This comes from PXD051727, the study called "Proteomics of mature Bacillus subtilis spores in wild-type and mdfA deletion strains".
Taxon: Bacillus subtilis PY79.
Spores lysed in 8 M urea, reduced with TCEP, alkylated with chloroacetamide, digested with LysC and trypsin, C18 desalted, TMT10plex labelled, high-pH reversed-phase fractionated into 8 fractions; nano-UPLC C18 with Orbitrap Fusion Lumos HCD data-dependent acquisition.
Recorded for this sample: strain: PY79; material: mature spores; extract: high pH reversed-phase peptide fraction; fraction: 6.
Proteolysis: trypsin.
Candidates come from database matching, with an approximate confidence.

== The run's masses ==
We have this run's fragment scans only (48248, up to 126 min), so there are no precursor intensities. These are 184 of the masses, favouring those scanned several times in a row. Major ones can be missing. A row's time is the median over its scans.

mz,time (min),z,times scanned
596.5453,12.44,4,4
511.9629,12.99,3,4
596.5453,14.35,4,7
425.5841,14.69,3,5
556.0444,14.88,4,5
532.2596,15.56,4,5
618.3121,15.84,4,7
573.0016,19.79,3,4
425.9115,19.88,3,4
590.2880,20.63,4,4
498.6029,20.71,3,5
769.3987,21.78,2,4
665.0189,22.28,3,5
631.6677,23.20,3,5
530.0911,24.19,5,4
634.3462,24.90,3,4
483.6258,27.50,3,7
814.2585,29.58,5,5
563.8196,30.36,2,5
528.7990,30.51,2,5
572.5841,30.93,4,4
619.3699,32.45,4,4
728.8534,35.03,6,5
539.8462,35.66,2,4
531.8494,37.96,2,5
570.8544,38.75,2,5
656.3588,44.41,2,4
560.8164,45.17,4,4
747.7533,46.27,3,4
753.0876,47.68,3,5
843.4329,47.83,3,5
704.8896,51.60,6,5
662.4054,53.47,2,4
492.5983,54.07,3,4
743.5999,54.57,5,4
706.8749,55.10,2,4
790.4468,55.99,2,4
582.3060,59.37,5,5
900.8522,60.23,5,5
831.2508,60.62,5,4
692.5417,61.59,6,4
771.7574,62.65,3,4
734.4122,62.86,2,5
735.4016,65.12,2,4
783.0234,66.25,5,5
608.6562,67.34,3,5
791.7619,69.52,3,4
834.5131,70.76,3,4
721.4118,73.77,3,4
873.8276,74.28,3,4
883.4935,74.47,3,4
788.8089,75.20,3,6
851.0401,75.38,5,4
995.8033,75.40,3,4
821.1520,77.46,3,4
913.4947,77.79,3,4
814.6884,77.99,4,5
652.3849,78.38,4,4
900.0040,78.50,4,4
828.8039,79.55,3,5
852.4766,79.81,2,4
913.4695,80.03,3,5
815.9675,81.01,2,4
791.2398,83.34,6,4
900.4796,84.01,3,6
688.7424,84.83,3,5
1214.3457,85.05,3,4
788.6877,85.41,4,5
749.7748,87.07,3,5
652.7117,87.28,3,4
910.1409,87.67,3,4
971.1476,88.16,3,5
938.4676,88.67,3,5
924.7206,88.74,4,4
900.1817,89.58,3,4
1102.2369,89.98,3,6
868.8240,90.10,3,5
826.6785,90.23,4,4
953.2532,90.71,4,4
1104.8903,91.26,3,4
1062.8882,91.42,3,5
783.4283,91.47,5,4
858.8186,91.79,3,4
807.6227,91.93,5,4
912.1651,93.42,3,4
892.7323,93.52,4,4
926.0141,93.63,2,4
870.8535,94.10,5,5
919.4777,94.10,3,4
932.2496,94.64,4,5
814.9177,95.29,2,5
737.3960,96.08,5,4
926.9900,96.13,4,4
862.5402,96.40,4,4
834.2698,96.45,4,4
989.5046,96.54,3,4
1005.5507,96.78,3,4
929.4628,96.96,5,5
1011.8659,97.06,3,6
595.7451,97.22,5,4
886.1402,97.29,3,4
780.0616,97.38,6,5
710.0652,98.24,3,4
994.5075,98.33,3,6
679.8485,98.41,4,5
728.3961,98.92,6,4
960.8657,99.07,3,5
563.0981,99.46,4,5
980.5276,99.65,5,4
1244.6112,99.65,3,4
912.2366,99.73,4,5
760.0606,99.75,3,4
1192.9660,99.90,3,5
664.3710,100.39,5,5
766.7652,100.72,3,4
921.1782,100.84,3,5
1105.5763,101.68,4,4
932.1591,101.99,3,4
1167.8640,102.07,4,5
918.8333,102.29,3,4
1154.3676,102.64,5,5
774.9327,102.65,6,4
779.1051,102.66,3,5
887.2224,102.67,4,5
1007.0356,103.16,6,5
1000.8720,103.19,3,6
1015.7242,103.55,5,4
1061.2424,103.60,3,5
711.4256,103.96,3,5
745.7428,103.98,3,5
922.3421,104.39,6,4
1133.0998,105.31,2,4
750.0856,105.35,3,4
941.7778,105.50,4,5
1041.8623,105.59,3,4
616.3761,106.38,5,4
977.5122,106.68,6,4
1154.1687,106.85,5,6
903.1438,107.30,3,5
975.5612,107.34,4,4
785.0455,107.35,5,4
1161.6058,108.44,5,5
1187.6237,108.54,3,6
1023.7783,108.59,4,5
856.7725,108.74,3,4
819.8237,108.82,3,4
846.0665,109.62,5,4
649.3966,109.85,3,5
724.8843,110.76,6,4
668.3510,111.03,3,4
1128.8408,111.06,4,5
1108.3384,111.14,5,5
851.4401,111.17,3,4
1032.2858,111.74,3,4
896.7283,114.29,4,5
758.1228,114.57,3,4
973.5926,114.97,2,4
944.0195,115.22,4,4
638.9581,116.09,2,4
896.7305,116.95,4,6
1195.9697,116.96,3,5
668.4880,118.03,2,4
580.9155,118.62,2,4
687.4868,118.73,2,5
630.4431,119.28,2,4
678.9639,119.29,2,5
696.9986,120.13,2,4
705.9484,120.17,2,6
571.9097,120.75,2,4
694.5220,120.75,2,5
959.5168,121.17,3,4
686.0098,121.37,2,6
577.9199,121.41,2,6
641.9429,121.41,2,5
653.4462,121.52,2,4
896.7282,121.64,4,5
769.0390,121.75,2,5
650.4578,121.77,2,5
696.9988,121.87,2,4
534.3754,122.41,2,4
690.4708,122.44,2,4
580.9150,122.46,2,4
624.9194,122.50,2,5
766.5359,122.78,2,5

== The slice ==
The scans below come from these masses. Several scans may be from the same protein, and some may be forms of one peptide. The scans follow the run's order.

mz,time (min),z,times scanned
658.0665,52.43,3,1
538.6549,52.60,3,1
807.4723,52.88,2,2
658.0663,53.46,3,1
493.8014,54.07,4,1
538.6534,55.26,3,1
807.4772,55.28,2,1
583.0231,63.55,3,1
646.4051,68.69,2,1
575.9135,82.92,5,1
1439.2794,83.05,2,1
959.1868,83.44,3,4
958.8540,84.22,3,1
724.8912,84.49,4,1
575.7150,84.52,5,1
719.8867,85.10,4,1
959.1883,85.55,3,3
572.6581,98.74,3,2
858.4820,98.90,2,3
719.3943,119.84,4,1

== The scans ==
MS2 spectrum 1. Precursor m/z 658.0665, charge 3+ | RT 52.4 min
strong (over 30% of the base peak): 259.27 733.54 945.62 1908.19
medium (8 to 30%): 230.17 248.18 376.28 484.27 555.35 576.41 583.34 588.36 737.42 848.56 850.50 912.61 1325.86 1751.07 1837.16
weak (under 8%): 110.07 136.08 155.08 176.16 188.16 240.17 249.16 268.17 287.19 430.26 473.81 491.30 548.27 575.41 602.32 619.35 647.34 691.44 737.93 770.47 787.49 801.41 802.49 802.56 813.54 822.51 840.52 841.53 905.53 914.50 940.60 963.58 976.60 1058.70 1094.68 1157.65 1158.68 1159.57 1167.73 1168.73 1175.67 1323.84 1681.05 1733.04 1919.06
Assigned peaks:
376.28,y1+
733.54,y2+
848.56,y3+
945.62,y4+
1058.70,y5+
1325.86,y8+
287.19,b1+
548.27,b3+
647.34,b4+
801.41,b6+
914.50,b7+
484.27,b3-CH4SO+
583.34,b4-CH4SO+
737.42,b6-CH4SO+
850.50,b7-CH4SO+
963.58,b8-CH4SO+
1175.67,b10-CH4SO+
619.35,a4+
268.17,internal PGI
230.17,cleaved tag
Possible peptides:
1. (+229.16)-GM(+15.99)NVPGILPN(+0.98)K(+229.16)K(+229.16), probability 0.99

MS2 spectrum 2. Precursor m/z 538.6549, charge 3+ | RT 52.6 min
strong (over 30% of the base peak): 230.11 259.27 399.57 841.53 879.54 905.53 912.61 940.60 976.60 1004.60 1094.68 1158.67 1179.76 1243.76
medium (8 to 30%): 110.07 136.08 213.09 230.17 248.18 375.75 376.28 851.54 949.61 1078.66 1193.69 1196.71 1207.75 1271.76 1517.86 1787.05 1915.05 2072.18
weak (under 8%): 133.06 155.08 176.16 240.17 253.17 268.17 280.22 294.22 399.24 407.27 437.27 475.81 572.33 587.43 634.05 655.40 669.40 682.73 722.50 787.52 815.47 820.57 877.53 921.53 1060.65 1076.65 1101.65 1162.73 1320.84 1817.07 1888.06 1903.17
Assigned peaks:
133.06,y1+
230.11,y2+
587.43,b1+
294.22,b1++
905.53,b4+
1004.60,b5+
1101.65,b6+
1158.67,b7+
1271.76,b8+
213.09,y2-NH3+
841.53,b4-CH4SO+
940.60,b5-CH4SO+
1094.68,b7-CH4SO+
1207.75,b8-CH4SO+
1320.84,b9-CH4SO+
877.53,a4+
976.60,a5+
1243.76,a8+
268.17,internal PGI
230.17,cleaved tag
Possible peptides:
1. (+229.16)-K(+229.16)GM(+15.99)NVPGILPN, probability 0.99

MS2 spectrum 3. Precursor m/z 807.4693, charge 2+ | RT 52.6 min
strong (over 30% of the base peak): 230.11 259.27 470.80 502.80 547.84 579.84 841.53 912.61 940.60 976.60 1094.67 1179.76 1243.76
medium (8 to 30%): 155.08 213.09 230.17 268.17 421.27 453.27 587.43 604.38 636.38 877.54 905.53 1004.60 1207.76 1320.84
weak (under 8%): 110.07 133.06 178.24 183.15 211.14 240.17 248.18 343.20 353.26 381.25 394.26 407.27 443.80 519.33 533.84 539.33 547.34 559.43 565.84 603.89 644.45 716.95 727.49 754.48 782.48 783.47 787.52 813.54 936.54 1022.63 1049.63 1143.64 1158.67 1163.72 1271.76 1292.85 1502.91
Same neutral mass as scan 2, at another charge and at about the same time. Recurring here: scan 2's b1+, b4+, b5+, b7+, b8+, y1+ and y2+.
Assigned peaks:
133.06,y1+
230.11,y2+
343.20,y3+
587.43,b1+
644.45,b2+
905.53,b4+
1004.60,b5+
502.80,b5++
1158.67,b7+
579.84,b7++
1271.76,b8+
636.38,b8++
213.09,y2-NH3+
727.49,b3-CH4SO+
841.53,b4-CH4SO+
940.60,b5-CH4SO+
1094.67,b7-CH4SO+
1207.76,b8-CH4SO+
1320.84,b9-CH4SO+
559.43,a1+
877.54,a4+
976.60,a5+
1243.76,a8+
268.17,internal PGI
381.25,internal PGIL
230.17,cleaved tag
Possible peptides:
1. (+229.16)-K(+229.16)GM(+15.99)NVPGILPN, probability 0.90

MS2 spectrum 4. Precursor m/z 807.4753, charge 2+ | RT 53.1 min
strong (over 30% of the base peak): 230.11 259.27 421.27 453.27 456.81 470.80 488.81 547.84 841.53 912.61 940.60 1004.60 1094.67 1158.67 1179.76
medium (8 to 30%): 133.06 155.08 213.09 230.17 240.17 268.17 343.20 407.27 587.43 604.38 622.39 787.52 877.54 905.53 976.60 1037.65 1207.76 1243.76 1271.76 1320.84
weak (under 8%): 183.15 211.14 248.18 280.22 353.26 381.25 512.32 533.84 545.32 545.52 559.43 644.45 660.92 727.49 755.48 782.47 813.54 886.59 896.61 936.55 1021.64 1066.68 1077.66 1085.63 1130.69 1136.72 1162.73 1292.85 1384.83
The same neutral mass as scan 2, in a different charge state. The peaks in common include scan 2's b1+, b4+, b5+, b7+, b8+, y1+ and y2+.
Assigned peaks:
133.06,y1+
230.11,y2+
343.20,y3+
587.43,b1+
644.45,b2+
905.53,b4+
1004.60,b5+
1158.67,b7+
1271.76,b8+
1384.83,b9+
213.09,y2-NH3+
727.49,b3-CH4SO+
841.53,b4-CH4SO+
940.60,b5-CH4SO+
1037.65,b6-CH4SO+
1094.67,b7-CH4SO+
1207.76,b8-CH4SO+
1320.84,b9-CH4SO+
559.43,a1+
877.54,a4+
976.60,a5+
1243.76,a8+
268.17,internal PGI
381.25,internal PGIL
230.17,cleaved tag
Possible peptides:
1. (+229.16)-K(+229.16)GM(+15.99)NVPGILPN, probability 0.99

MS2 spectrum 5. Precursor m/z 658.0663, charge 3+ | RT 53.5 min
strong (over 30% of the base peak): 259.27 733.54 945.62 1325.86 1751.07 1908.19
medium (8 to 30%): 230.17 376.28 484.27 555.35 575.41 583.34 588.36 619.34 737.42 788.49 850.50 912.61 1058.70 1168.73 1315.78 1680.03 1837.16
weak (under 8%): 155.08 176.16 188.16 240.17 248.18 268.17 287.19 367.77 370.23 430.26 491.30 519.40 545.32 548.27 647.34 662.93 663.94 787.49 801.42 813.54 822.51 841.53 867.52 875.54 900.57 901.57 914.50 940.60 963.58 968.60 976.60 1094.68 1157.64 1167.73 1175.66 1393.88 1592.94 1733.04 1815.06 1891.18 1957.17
Same precursor as scan 1. The peaks in common include that scan's b4+, b6+, b7+, y1+, y2+, y4+, y5+ and y8+.
Assigned peaks:
376.28,y1+
733.54,y2+
945.62,y4+
1058.70,y5+
1325.86,y8+
287.19,b1+
548.27,b3+
647.34,b4+
801.42,b6+
914.50,b7+
370.23,b2-CH4SO+
484.27,b3-CH4SO+
583.34,b4-CH4SO+
737.42,b6-CH4SO+
850.50,b7-CH4SO+
963.58,b8-CH4SO+
1175.66,b10-CH4SO+
619.34,a4+
268.17,internal PGI
230.17,cleaved tag
Possible peptides:
1. (+229.16)-GM(+15.99)NVPGILPN(+0.98)K(+229.16)K(+229.16), probability 0.99

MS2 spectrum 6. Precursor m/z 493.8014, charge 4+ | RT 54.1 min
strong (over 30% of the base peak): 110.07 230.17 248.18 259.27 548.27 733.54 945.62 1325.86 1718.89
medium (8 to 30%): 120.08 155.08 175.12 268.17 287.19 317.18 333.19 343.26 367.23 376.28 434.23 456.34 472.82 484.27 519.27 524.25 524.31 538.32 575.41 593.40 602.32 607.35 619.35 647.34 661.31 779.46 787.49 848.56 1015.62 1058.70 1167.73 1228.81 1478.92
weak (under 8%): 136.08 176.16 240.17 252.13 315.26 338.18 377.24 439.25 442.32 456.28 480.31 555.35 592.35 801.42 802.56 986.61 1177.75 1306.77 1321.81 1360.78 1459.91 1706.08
Same neutral mass as scan 5, in a different charge state. Recurring here: scan 5's b3+, b4+, b6+, y1+, y2+, y4+, y5+ and y8+.
Assigned peaks:
376.28,y1+
733.54,y2+
848.56,y3+
945.62,y4+
1058.70,y5+
1228.81,y7+
1325.86,y8+
287.19,b1+
434.23,b2+
548.27,b3+
647.34,b4+
801.42,b6+
484.27,b3-CH4SO+
619.35,a4+
268.17,internal PGI
230.17,cleaved tag
Possible peptides:
1. (+229.16)-GM(+15.99)NVPGILPN(+0.98)K(+229.16)K(+229.16), probability 0.99

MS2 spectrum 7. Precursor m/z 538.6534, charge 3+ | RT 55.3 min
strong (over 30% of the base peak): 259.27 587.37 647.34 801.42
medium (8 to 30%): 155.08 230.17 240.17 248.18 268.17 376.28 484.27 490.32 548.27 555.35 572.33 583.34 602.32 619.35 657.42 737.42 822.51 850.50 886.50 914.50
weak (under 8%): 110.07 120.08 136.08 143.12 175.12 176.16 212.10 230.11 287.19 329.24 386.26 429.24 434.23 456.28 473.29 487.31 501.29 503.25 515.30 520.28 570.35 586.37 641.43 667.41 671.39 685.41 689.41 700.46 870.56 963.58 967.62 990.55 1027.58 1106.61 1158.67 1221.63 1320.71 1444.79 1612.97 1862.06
Relative to scan 6, this peptide measures about 358.24 Da lighter. Recurring here: scan 6's b1+, b2+, b3+, b4+, b6+ and y1+. Shifted by that mass: scan 6's y3+ to 490.32 (y2+ here), y4+ to 587.37 (y3+ here), y5+ to 700.46 (y4+ here), y7+ to 870.56 (y6+ here), y8+ to 967.62 (y7+ here).
Assigned peaks:
376.28,y1+
490.32,y2+
587.37,y3+
700.46,y4+
870.56,y6+
967.62,y7+
287.19,b1+
434.23,b2+
548.27,b3+
647.34,b4+
801.42,b6+
914.50,b7+
1027.58,b8+
473.29,y2-NH3+
570.35,y3-NH3+
484.27,b3-CH4SO+
583.34,b4-CH4SO+
737.42,b6-CH4SO+
850.50,b7-CH4SO+
963.58,b8-CH4SO+
520.28,a3+
619.35,a4+
886.50,a7+
155.08,internal PG
212.10,internal PN
268.17,internal PGI
230.17,cleaved tag
Possible peptides:
1. (+229.16)-GM(+15.99)NVPGILPNK(+229.16), probability 0.99

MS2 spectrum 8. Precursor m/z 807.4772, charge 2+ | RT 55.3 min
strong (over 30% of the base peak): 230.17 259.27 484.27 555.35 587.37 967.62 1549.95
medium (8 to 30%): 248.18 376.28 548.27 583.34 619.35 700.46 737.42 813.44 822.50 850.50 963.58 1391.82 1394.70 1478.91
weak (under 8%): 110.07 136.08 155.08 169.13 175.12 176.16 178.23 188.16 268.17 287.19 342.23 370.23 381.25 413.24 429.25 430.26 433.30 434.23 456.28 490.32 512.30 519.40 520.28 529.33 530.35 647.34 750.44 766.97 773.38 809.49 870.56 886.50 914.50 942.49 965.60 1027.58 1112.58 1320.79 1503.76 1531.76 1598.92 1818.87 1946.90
The same neutral mass as scan 7, at another charge and at about the same time. Shared peaks include scan 7's b7+, b8+, y1+, y2+, y3+, y4+, y6+ and y7+.
Assigned peaks:
376.28,y1+
490.32,y2+
587.37,y3+
700.46,y4+
870.56,y6+
967.62,y7+
287.19,b1+
434.23,b2+
548.27,b3+
647.34,b4+
914.50,b7+
1027.58,b8+
370.23,b2-CH4SO+
484.27,b3-CH4SO+
583.34,b4-CH4SO+
737.42,b6-CH4SO+
850.50,b7-CH4SO+
963.58,b8-CH4SO+
520.28,a3+
619.35,a4+
886.50,a7+
268.17,internal PGI
381.25,internal PGIL
230.17,cleaved tag
Possible peptides:
1. (+229.16)-GM(+15.99)NVPGILPNK(+229.16), probability 0.99

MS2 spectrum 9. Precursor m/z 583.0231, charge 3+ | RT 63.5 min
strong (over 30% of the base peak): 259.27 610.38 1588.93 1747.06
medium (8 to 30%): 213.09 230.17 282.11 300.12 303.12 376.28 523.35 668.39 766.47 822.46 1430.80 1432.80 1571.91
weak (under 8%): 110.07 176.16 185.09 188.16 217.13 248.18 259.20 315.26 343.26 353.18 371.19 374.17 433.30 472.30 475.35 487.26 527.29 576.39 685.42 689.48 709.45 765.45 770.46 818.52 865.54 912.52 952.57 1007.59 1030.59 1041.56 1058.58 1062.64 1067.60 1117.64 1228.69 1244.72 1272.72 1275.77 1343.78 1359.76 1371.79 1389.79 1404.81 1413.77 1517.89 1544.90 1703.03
Assigned peaks:
376.28,y1+
475.35,y2+
576.39,y3+
689.48,y4+
818.52,y5+
1062.64,y7+
1275.77,y9+
1404.81,y10+
343.26,b1+
472.30,b2+
685.42,b4+
1058.58,b7+
1272.72,b9+
1371.79,b10+
668.39,b4-NH3+
765.45,b5-NH3+
912.52,b6-NH3+
1041.56,b7-NH3+
315.26,a1+
1030.59,a7+
1244.72,a9+
1343.78,a10+
1747.06,precursor+
230.17,cleaved tag
Possible peptides:
1. (+229.16)-IEGRPFELTVK(+229.16), probability 0.99

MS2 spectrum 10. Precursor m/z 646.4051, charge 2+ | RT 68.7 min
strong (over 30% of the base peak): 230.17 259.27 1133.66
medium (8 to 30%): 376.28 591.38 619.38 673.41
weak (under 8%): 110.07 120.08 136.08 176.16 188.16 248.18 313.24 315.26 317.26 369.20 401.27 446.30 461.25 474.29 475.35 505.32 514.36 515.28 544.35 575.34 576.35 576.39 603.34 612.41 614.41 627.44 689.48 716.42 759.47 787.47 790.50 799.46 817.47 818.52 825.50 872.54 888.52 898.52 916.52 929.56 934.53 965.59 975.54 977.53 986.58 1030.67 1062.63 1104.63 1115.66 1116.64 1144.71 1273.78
Compared with scan 9, the neutral mass is about 455.25 Da lighter. Shared peaks include that scan's y1+, y2+, y3+, y4+ and y5+. Shifted by that mass: that scan's b7+ to 603.34 (b3+ here), b9+ to 817.47 (b5+ here).
Assigned peaks:
376.28,y1+
475.35,y2+
576.39,y3+
689.48,y4+
818.52,y5+
965.59,y6+
474.29,b2+
603.34,b3+
716.42,b4+
817.47,b5+
799.46,b5-H2O+
898.52,b6-H2O+
446.30,a2+
575.34,a3+
120.08,imm. F
230.17,cleaved tag
Possible peptides:
1. (+229.16)-PFELTVK(+229.16), probability 0.99

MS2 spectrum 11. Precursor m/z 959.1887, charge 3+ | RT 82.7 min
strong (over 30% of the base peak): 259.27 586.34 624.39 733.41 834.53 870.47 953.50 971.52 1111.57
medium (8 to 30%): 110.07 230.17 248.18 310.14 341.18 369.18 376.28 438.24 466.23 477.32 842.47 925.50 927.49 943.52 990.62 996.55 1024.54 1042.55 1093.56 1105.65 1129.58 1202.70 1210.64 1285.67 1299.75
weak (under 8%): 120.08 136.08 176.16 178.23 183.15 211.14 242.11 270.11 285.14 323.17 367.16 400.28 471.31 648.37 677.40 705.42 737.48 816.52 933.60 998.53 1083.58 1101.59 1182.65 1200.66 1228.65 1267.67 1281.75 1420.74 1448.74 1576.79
Assigned peaks:
376.28,y1+
477.32,y2+
624.39,y3+
737.48,y4+
834.53,y5+
933.60,y6+
990.62,y7+
1105.65,y8+
1202.70,y9+
1299.75,y10+
400.28,b2+
471.31,b3+
586.34,b4+
733.41,b5+
870.47,b6+
971.52,b7+
1042.55,b8+
1129.58,b9+
1228.65,b10+
1285.67,b11+
1448.74,b12+
1576.79,b13+
816.52,y5-H2O+
1281.75,y10-H2O+
1024.54,b8-H2O+
1111.57,b9-H2O+
1210.64,b10-H2O+
1267.67,b11-H2O+
705.42,a5+
842.47,a6+
943.52,a7+
1101.59,a9+
1200.66,a10+
1420.74,a12+
953.50,precursor-NH3+++
183.15,internal PI-CO
211.14,internal PI
270.11,internal PN(+0.98)G
285.14,internal FH
310.14,internal PPN(+0.98)
323.17,internal QPP
367.16,internal PPN(+0.98)G
369.18,internal PN(+0.98)GV
466.23,internal PPN(+0.98)GV
110.07,imm. H
120.08,imm. F
136.08,imm. Y
230.17,cleaved tag
Possible peptides:
1. (+229.16)-GLADFHTASVGYQPPN(+0.98)GVPIFTK(+229.16), probability 0.90

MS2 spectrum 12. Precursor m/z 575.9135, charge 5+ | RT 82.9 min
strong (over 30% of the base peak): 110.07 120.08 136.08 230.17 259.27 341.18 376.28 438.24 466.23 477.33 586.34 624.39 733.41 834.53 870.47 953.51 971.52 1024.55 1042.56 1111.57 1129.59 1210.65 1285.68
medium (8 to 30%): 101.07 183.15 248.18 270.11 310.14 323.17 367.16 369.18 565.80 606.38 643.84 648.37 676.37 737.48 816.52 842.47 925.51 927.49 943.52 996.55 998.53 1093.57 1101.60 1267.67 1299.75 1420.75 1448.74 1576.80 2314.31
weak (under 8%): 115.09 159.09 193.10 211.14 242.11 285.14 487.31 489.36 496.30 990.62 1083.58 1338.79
The same neutral mass as scan 11, at another charge and at about the same time. Shared peaks include scan 11's b13+, y1+, y2+, y3+, y4+, y5+, y7+ and y10+.
Assigned peaks:
376.28,y1+
477.33,y2+
624.39,y3+
737.48,y4+
834.53,y5+
990.62,y7+
1299.75,y10+
586.34,b4+
733.41,b5+
870.47,b6+
971.52,b7+
1042.56,b8+
1129.59,b9+
1285.68,b11+
1448.74,b12+
1576.80,b13+
606.38,y3-H2O+
816.52,y5-H2O+
953.51,b7-H2O+
1024.55,b8-H2O+
1111.57,b9-H2O+
1210.65,b10-H2O+
1267.67,b11-H2O+
842.47,a6+
943.52,a7+
1101.60,a9+
1420.75,a12+
183.15,internal PI-CO
211.14,internal PI
270.11,internal PN(+0.98)G
285.14,internal FH
310.14,internal PPN(+0.98)
323.17,internal QPP
367.16,internal PPN(+0.98)G
369.18,internal PN(+0.98)GV
466.23,internal PPN(+0.98)GV
101.07,imm. Q
110.07,imm. H
120.08,imm. F
136.08,imm. Y
230.17,cleaved tag
Possible peptides:
1. (+229.16)-GLADFHTASVGYQPPN(+0.98)GVPIFTK(+229.16), probability 0.90

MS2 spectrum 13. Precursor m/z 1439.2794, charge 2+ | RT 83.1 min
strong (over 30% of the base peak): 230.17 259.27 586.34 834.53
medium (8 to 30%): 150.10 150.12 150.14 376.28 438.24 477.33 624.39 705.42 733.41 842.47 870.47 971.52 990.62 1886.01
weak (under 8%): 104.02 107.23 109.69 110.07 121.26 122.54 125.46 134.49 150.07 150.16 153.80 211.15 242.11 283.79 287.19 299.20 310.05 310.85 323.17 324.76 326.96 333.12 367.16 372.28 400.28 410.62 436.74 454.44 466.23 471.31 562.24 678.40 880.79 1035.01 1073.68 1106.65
Assigned peaks:
376.28,y1+
477.33,y2+
624.39,y3+
834.53,y5+
990.62,y7+
287.19,b1+
400.28,b2+
471.31,b3+
586.34,b4+
733.41,b5+
870.47,b6+
971.52,b7+
372.28,a2+
705.42,a5+
842.47,a6+
211.15,internal PI
323.17,internal QPP
466.23,internal PPN(+0.98)GV
110.07,imm. H
230.17,cleaved tag
Possible peptides:
1. (+229.16)-GLADFHTASVGYQPPN(+0.98)GVPIFTK(+229.16) selected as M+2, probability 0.85
2. anything else, probability 0.15

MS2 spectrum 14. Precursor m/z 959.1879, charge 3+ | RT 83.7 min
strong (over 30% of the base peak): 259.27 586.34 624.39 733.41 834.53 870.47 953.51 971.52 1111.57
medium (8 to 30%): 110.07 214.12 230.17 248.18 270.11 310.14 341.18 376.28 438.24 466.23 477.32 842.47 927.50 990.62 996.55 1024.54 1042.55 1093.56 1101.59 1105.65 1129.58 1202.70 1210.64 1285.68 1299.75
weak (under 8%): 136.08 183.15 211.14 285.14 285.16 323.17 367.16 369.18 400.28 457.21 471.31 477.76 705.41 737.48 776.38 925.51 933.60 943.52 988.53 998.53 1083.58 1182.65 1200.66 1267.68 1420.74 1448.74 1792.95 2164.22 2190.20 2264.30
Same precursor as scan 11. Recurring here: scan 11's y3+, y4+, y5+, y6+, y7+, y8+, y9+ and y10+.
Assigned peaks:
376.28,y1+
477.32,y2+
624.39,y3+
737.48,y4+
834.53,y5+
933.60,y6+
990.62,y7+
1105.65,y8+
1202.70,y9+
1299.75,y10+
400.28,b2+
471.31,b3+
586.34,b4+
733.41,b5+
870.47,b6+
971.52,b7+
1042.55,b8+
1129.58,b9+
1285.68,b11+
1448.74,b12+
1024.54,b8-H2O+
1111.57,b9-H2O+
1210.64,b10-H2O+
1267.68,b11-H2O+
705.41,a5+
842.47,a6+
943.52,a7+
1101.59,a9+
1420.74,a12+
953.51,precursor-NH3+++
183.15,internal PI-CO
211.14,internal PI
270.11,internal PN(+0.98)G
285.14,internal FH
310.14,internal PPN(+0.98)
323.17,internal QPP
367.16,internal PPN(+0.98)G
369.18,internal PN(+0.98)GV
466.23,internal PPN(+0.98)GV
110.07,imm. H
136.08,imm. Y
230.17,cleaved tag
Possible peptides:
1. (+229.16)-GLADFHTASVGYQPPN(+0.98)GVPIFTK(+229.16), probability 0.99

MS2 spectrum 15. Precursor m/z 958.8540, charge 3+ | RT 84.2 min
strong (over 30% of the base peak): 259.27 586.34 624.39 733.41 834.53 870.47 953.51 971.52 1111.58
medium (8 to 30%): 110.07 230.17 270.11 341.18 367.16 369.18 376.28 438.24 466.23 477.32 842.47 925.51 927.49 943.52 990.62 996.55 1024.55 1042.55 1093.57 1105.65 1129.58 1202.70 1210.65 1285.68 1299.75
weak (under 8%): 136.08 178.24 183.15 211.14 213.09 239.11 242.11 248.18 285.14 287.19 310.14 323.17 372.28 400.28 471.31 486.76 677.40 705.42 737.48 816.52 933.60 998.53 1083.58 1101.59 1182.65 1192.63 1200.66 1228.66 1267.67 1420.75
Compared with scan 12, this peptide measures about 0.99 Da lighter. Recurring here: that scan's b9+, b11+, y1+, y2+, y3+, y4+, y5+ and y7+.
Assigned peaks:
376.28,y1+
477.32,y2+
624.39,y3+
737.48,y4+
834.53,y5+
933.60,y6+
990.62,y7+
287.19,b1+
400.28,b2+
471.31,b3+
586.34,b4+
733.41,b5+
870.47,b6+
971.52,b7+
1042.55,b8+
1129.58,b9+
1228.66,b10+
1285.68,b11+
816.52,y5-H2O+
943.52,y16-H2O++
953.51,b7-H2O+
1024.55,b8-H2O+
1111.58,b9-H2O+
1210.65,b10-H2O+
1267.67,b11-H2O+
372.28,a2+
705.42,a5+
842.47,a6+
1101.59,a9+
1200.66,a10+
183.15,internal PI-CO
211.14,internal PI
239.11,internal HT
285.14,internal FH
323.17,internal QPP
110.07,imm. H
136.08,imm. Y
230.17,cleaved tag
Possible peptides:
1. (+229.16)-GLADFHTASVGYQPPNGVPIFTK(+229.16), probability 0.99

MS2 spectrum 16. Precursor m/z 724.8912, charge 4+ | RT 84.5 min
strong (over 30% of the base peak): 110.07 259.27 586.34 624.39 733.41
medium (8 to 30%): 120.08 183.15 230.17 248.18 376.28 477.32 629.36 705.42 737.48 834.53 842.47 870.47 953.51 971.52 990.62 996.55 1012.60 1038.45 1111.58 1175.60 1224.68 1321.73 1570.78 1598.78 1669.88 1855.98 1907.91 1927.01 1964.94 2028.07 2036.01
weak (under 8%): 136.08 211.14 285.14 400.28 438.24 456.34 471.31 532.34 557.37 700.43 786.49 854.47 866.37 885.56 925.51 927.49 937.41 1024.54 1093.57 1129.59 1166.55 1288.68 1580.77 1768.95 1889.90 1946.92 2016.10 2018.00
Assigned peaks: none made
Possible peptides: unassigned

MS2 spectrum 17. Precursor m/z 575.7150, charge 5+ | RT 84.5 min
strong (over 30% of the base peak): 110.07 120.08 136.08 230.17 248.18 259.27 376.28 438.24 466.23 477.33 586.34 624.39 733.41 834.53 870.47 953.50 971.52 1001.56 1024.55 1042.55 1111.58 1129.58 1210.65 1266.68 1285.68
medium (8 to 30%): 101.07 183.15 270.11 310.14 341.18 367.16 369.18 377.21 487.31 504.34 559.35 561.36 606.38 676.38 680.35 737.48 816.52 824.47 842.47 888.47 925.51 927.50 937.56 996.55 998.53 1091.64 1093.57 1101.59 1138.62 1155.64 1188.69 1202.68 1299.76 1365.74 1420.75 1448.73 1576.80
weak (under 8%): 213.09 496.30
Same neutral mass as scan 15, at another charge and at about the same time. The peaks in common include that scan's b8+, b9+, b11+, y1+, y2+, y3+, y4+ and y5+.
Assigned peaks:
376.28,y1+
477.33,y2+
624.39,y3+
737.48,y4+
834.53,y5+
586.34,b4+
733.41,b5+
870.47,b6+
971.52,b7+
1042.55,b8+
1129.58,b9+
1285.68,b11+
1448.73,b12+
1576.80,b13+
606.38,y3-H2O+
816.52,y5-H2O+
953.50,b7-H2O+
1024.55,b8-H2O+
1111.58,b9-H2O+
1210.65,b10-H2O+
842.47,a6+
1101.59,a9+
1420.75,a12+
101.07,imm. Q
110.07,imm. H
120.08,imm. F
136.08,imm. Y
230.17,cleaved tag
Possible peptides:
1. (+229.16)-GLADFHTASVGYQPPNGVPIFTK(+229.16), probability 0.99

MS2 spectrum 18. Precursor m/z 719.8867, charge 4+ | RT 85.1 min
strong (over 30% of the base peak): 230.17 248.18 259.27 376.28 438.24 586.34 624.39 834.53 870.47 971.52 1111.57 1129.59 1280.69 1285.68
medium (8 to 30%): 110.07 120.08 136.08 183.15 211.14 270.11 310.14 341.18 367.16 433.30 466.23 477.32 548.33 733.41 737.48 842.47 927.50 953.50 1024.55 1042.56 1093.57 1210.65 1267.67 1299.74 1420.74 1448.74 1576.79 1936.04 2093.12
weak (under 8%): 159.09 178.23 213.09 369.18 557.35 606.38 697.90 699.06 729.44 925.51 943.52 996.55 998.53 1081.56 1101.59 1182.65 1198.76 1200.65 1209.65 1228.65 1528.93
Assigned peaks:
376.28,y1+
477.32,y2+
624.39,y3+
737.48,y4+
834.53,y5+
586.34,b4+
733.41,b5+
870.47,b6+
971.52,b7+
1042.56,b8+
1129.59,b9+
1228.65,b10+
1285.68,b11+
1448.74,b12+
1576.79,b13+
606.38,y3-H2O+
953.50,b7-H2O+
1024.55,b8-H2O+
1111.57,b9-H2O+
1210.65,b10-H2O+
1267.67,b11-H2O+
842.47,a6+
943.52,a7+
1101.59,a9+
1420.74,a12+
183.15,internal PI-CO
211.14,internal PI
213.09,internal PN(+0.98)
270.11,internal PN(+0.98)G
310.14,internal PPN(+0.98)
367.16,internal PPN(+0.98)G
369.18,internal PN(+0.98)GV
466.23,internal PPN(+0.98)GV
110.07,imm. H
120.08,imm. F
136.08,imm. Y
230.17,cleaved tag
Possible peptides:
1. (+229.16)-GLADFHTASVGYQPPN(+0.98)GVPIFTK(+229.16) selected as M+1, probability 0.85
2. anything else, probability 0.15

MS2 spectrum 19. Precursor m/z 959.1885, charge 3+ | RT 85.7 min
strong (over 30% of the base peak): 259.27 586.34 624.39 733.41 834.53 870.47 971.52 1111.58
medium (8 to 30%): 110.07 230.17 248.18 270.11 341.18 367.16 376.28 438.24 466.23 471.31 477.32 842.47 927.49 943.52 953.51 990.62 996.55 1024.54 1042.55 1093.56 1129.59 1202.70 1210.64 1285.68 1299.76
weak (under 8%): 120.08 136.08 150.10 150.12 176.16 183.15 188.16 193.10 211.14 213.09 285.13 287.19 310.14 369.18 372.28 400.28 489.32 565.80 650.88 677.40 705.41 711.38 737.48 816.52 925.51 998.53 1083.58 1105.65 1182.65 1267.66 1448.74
Same precursor as scan 11, but 3 min later. Recurring here: that scan's y2+, y3+, y4+, y5+, y7+, y8+, y9+ and y10+.
Assigned peaks:
376.28,y1+
477.32,y2+
624.39,y3+
737.48,y4+
834.53,y5+
990.62,y7+
1105.65,y8+
1202.70,y9+
1299.76,y10+
287.19,b1+
400.28,b2+
471.31,b3+
586.34,b4+
733.41,b5+
870.47,b6+
971.52,b7+
1042.55,b8+
1129.59,b9+
1285.68,b11+
1448.74,b12+
816.52,y5-H2O+
1024.54,b8-H2O+
1111.58,b9-H2O+
1210.64,b10-H2O+
1267.66,b11-H2O+
372.28,a2+
705.41,a5+
842.47,a6+
943.52,a7+
953.51,precursor-NH3+++
183.15,internal PI-CO
211.14,internal PI
213.09,internal PN(+0.98)
270.11,internal PN(+0.98)G
285.13,internal FH
310.14,internal PPN(+0.98)
367.16,internal PPN(+0.98)G
369.18,internal PN(+0.98)GV
466.23,internal PPN(+0.98)GV
110.07,imm. H
120.08,imm. F
136.08,imm. Y
230.17,cleaved tag
Possible peptides:
1. (+229.16)-GLADFHTASVGYQPPN(+0.98)GVPIFTK(+229.16), probability 0.99

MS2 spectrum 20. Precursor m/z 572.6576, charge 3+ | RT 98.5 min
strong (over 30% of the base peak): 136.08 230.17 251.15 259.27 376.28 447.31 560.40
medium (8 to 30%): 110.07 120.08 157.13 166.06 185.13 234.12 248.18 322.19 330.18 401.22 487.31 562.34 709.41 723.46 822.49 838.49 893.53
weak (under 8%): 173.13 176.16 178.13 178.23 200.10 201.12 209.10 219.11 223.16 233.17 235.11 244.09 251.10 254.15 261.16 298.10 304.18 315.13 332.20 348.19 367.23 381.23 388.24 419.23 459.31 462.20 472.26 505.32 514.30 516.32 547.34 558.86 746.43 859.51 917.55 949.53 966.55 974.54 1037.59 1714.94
Assigned peaks:
376.28,y1+
447.31,y2+
560.40,y3+
723.46,y4+
838.49,y5+
966.55,y6+
1037.59,y7+
185.13,b2+
332.20,b3+
419.23,b4+
949.53,y6-NH3+
401.22,b4-H2O+
514.30,b5-H2O+
157.13,a2+
173.13,internal SI-CO
200.10,internal AQ
201.12,internal SI
219.11,internal FA
233.17,internal LF-CO
235.11,internal FS
244.09,internal QD
261.16,internal LF
315.13,internal AQD
330.18,internal LFS-H2O
348.19,internal LFS
462.20,internal FAQD
120.08,imm. F
136.08,imm. Y
230.17,cleaved tag
Possible peptides:
1. ALFSIFAQDYLAK(+229.16), probability 0.99

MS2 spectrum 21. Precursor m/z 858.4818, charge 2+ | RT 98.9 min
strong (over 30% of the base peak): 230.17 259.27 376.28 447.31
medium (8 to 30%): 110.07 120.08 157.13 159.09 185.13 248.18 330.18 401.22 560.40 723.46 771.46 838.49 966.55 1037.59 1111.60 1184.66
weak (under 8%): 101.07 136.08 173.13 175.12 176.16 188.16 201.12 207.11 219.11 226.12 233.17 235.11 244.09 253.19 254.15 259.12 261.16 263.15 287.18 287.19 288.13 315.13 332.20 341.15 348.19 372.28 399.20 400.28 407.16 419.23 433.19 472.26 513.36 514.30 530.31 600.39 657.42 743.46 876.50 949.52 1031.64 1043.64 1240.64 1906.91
The same neutral mass as scan 20, in a different charge state and at about the same time. Shared peaks include that scan's b4+, y1+, y2+, y3+, y4+, y5+, y6+ and y7+.
Assigned peaks:
376.28,y1+
447.31,y2+
560.40,y3+
723.46,y4+
838.49,y5+
966.55,y6+
1037.59,y7+
1184.66,y8+
185.13,b2+
332.20,b3+
419.23,b4+
949.52,y6-NH3+
401.22,b4-H2O+
514.30,b5-H2O+
157.13,a2+
173.13,internal SI-CO
201.12,internal SI
207.11,internal FS-CO
219.11,internal FA
233.17,internal LF-CO
235.11,internal FS
244.09,internal QD
261.16,internal LF
315.13,internal AQD
330.18,internal LFS-H2O
348.19,internal LFS
407.16,internal QDY
101.07,imm. Q
120.08,imm. F
136.08,imm. Y
230.17,cleaved tag
Possible peptides:
1. ALFSIFAQDYLAK(+229.16), probability 0.99

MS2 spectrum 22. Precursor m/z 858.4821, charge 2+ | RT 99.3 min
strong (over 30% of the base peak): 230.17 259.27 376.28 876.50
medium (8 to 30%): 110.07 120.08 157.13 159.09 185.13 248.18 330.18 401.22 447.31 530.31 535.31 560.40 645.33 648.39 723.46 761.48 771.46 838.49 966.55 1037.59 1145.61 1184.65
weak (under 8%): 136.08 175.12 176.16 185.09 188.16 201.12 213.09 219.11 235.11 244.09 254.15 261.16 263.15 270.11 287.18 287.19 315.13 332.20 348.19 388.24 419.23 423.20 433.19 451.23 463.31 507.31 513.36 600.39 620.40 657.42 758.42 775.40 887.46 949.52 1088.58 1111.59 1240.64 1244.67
Same precursor as scan 21 and at about the same time. The peaks in common include that scan's y1+, y2+, y3+, y4+, y5+, y6+, y7+ and y8+.
Assigned peaks:
376.28,y1+
447.31,y2+
560.40,y3+
723.46,y4+
838.49,y5+
966.55,y6+
1037.59,y7+
1184.65,y8+
185.13,b2+
332.20,b3+
419.23,b4+
949.52,y6-NH3+
401.22,b4-H2O+
157.13,a2+
315.13,internal AQD
330.18,internal LFS-H2O
348.19,internal LFS
120.08,imm. F
136.08,imm. Y
230.17,cleaved tag
Possible peptides:
1. ALFSIFAQDYLAK(+229.16), probability 0.99

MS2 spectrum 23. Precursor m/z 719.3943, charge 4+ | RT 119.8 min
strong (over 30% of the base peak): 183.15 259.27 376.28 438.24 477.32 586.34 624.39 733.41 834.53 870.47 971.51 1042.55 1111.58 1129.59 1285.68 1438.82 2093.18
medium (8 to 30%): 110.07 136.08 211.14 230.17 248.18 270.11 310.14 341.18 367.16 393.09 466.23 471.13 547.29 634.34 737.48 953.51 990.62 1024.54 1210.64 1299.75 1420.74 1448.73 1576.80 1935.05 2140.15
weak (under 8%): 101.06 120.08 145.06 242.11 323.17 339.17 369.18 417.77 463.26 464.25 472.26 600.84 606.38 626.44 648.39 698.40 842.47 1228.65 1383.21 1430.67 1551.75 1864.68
Same neutral mass as scan 15, in a different charge state, but 36 min later. Recurring here: that scan's b10+, b11+, y1+, y2+, y3+, y4+, y5+ and y7+.
Assigned peaks:
376.28,y1+
477.32,y2+
624.39,y3+
737.48,y4+
834.53,y5+
417.77,y5++
990.62,y7+
586.34,b4+
733.41,b5+
870.47,b6+
971.51,b7+
1042.55,b8+
1129.59,b9+
1228.65,b10+
1285.68,b11+
1448.73,b12+
1576.80,b13+
606.38,y3-H2O+
953.51,b7-H2O+
1024.54,b8-H2O+
1111.58,b9-H2O+
1210.64,b10-H2O+
634.34,b11-H2O++
842.47,a6+
1420.74,a12+
183.15,internal PI-CO
211.14,internal PI
323.17,internal QPP
110.07,imm. H
120.08,imm. F
136.08,imm. Y
230.17,cleaved tag
Possible peptides:
1. (+229.16)-GLADFHTASVGYQPPNGVPIFTK(+229.16), probability 0.99

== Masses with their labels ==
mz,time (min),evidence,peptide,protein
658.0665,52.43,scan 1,(+229.16)-GM(+15.99)NVPGILPN(+0.98)K(+229.16)K(+229.16),cotI
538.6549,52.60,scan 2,(+229.16)-K(+229.16)GM(+15.99)NVPGILPN,cotI
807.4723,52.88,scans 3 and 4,(+229.16)-K(+229.16)GM(+15.99)NVPGILPN,cotI
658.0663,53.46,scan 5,(+229.16)-GM(+15.99)NVPGILPN(+0.98)K(+229.16)K(+229.16),cotI
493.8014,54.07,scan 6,(+229.16)-GM(+15.99)NVPGILPN(+0.98)K(+229.16)K(+229.16),cotI
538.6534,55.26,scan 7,(+229.16)-GM(+15.99)NVPGILPNK(+229.16),cotI
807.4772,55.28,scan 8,(+229.16)-GM(+15.99)NVPGILPNK(+229.16),cotI
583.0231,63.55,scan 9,(+229.16)-IEGRPFELTVK(+229.16),cotI
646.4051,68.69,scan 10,(+229.16)-PFELTVK(+229.16),cotI
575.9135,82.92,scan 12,(+229.16)-GLADFHTASVGYQPPN(+0.98)GVPIFTK(+229.16),cotI
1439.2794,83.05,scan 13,(+229.16)-GLADFHTASVGYQPPN(+0.98)GVPIFTK(+229.16) selected as M+2,cotI
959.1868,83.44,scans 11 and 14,(+229.16)-GLADFHTASVGYQPPN(+0.98)GVPIFTK(+229.16),cotI
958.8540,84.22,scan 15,(+229.16)-GLADFHTASVGYQPPNGVPIFTK(+229.16),cotI
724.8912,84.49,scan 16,unlabelled,-
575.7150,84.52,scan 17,(+229.16)-GLADFHTASVGYQPPNGVPIFTK(+229.16),cotI
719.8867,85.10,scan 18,(+229.16)-GLADFHTASVGYQPPN(+0.98)GVPIFTK(+229.16) selected as M+1,cotI
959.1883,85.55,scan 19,(+229.16)-GLADFHTASVGYQPPN(+0.98)GVPIFTK(+229.16),cotI
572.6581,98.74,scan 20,ALFSIFAQDYLAK(+229.16),cotI
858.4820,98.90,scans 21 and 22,ALFSIFAQDYLAK(+229.16),cotI
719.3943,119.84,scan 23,(+229.16)-GLADFHTASVGYQPPNGVPIFTK(+229.16),cotI

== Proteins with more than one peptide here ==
- Scans 1, 2, 3, 4, 5, 6, 7, 8, 9, 10, 11, 12, 13, 14, 15, 17, 18, 19, 20, 21, 22 and 23: 7 peptides of Spore coat protein I (cotI, O34656). These scans cover residues 81-106, 124-134 and 143-165 of its 357 residues.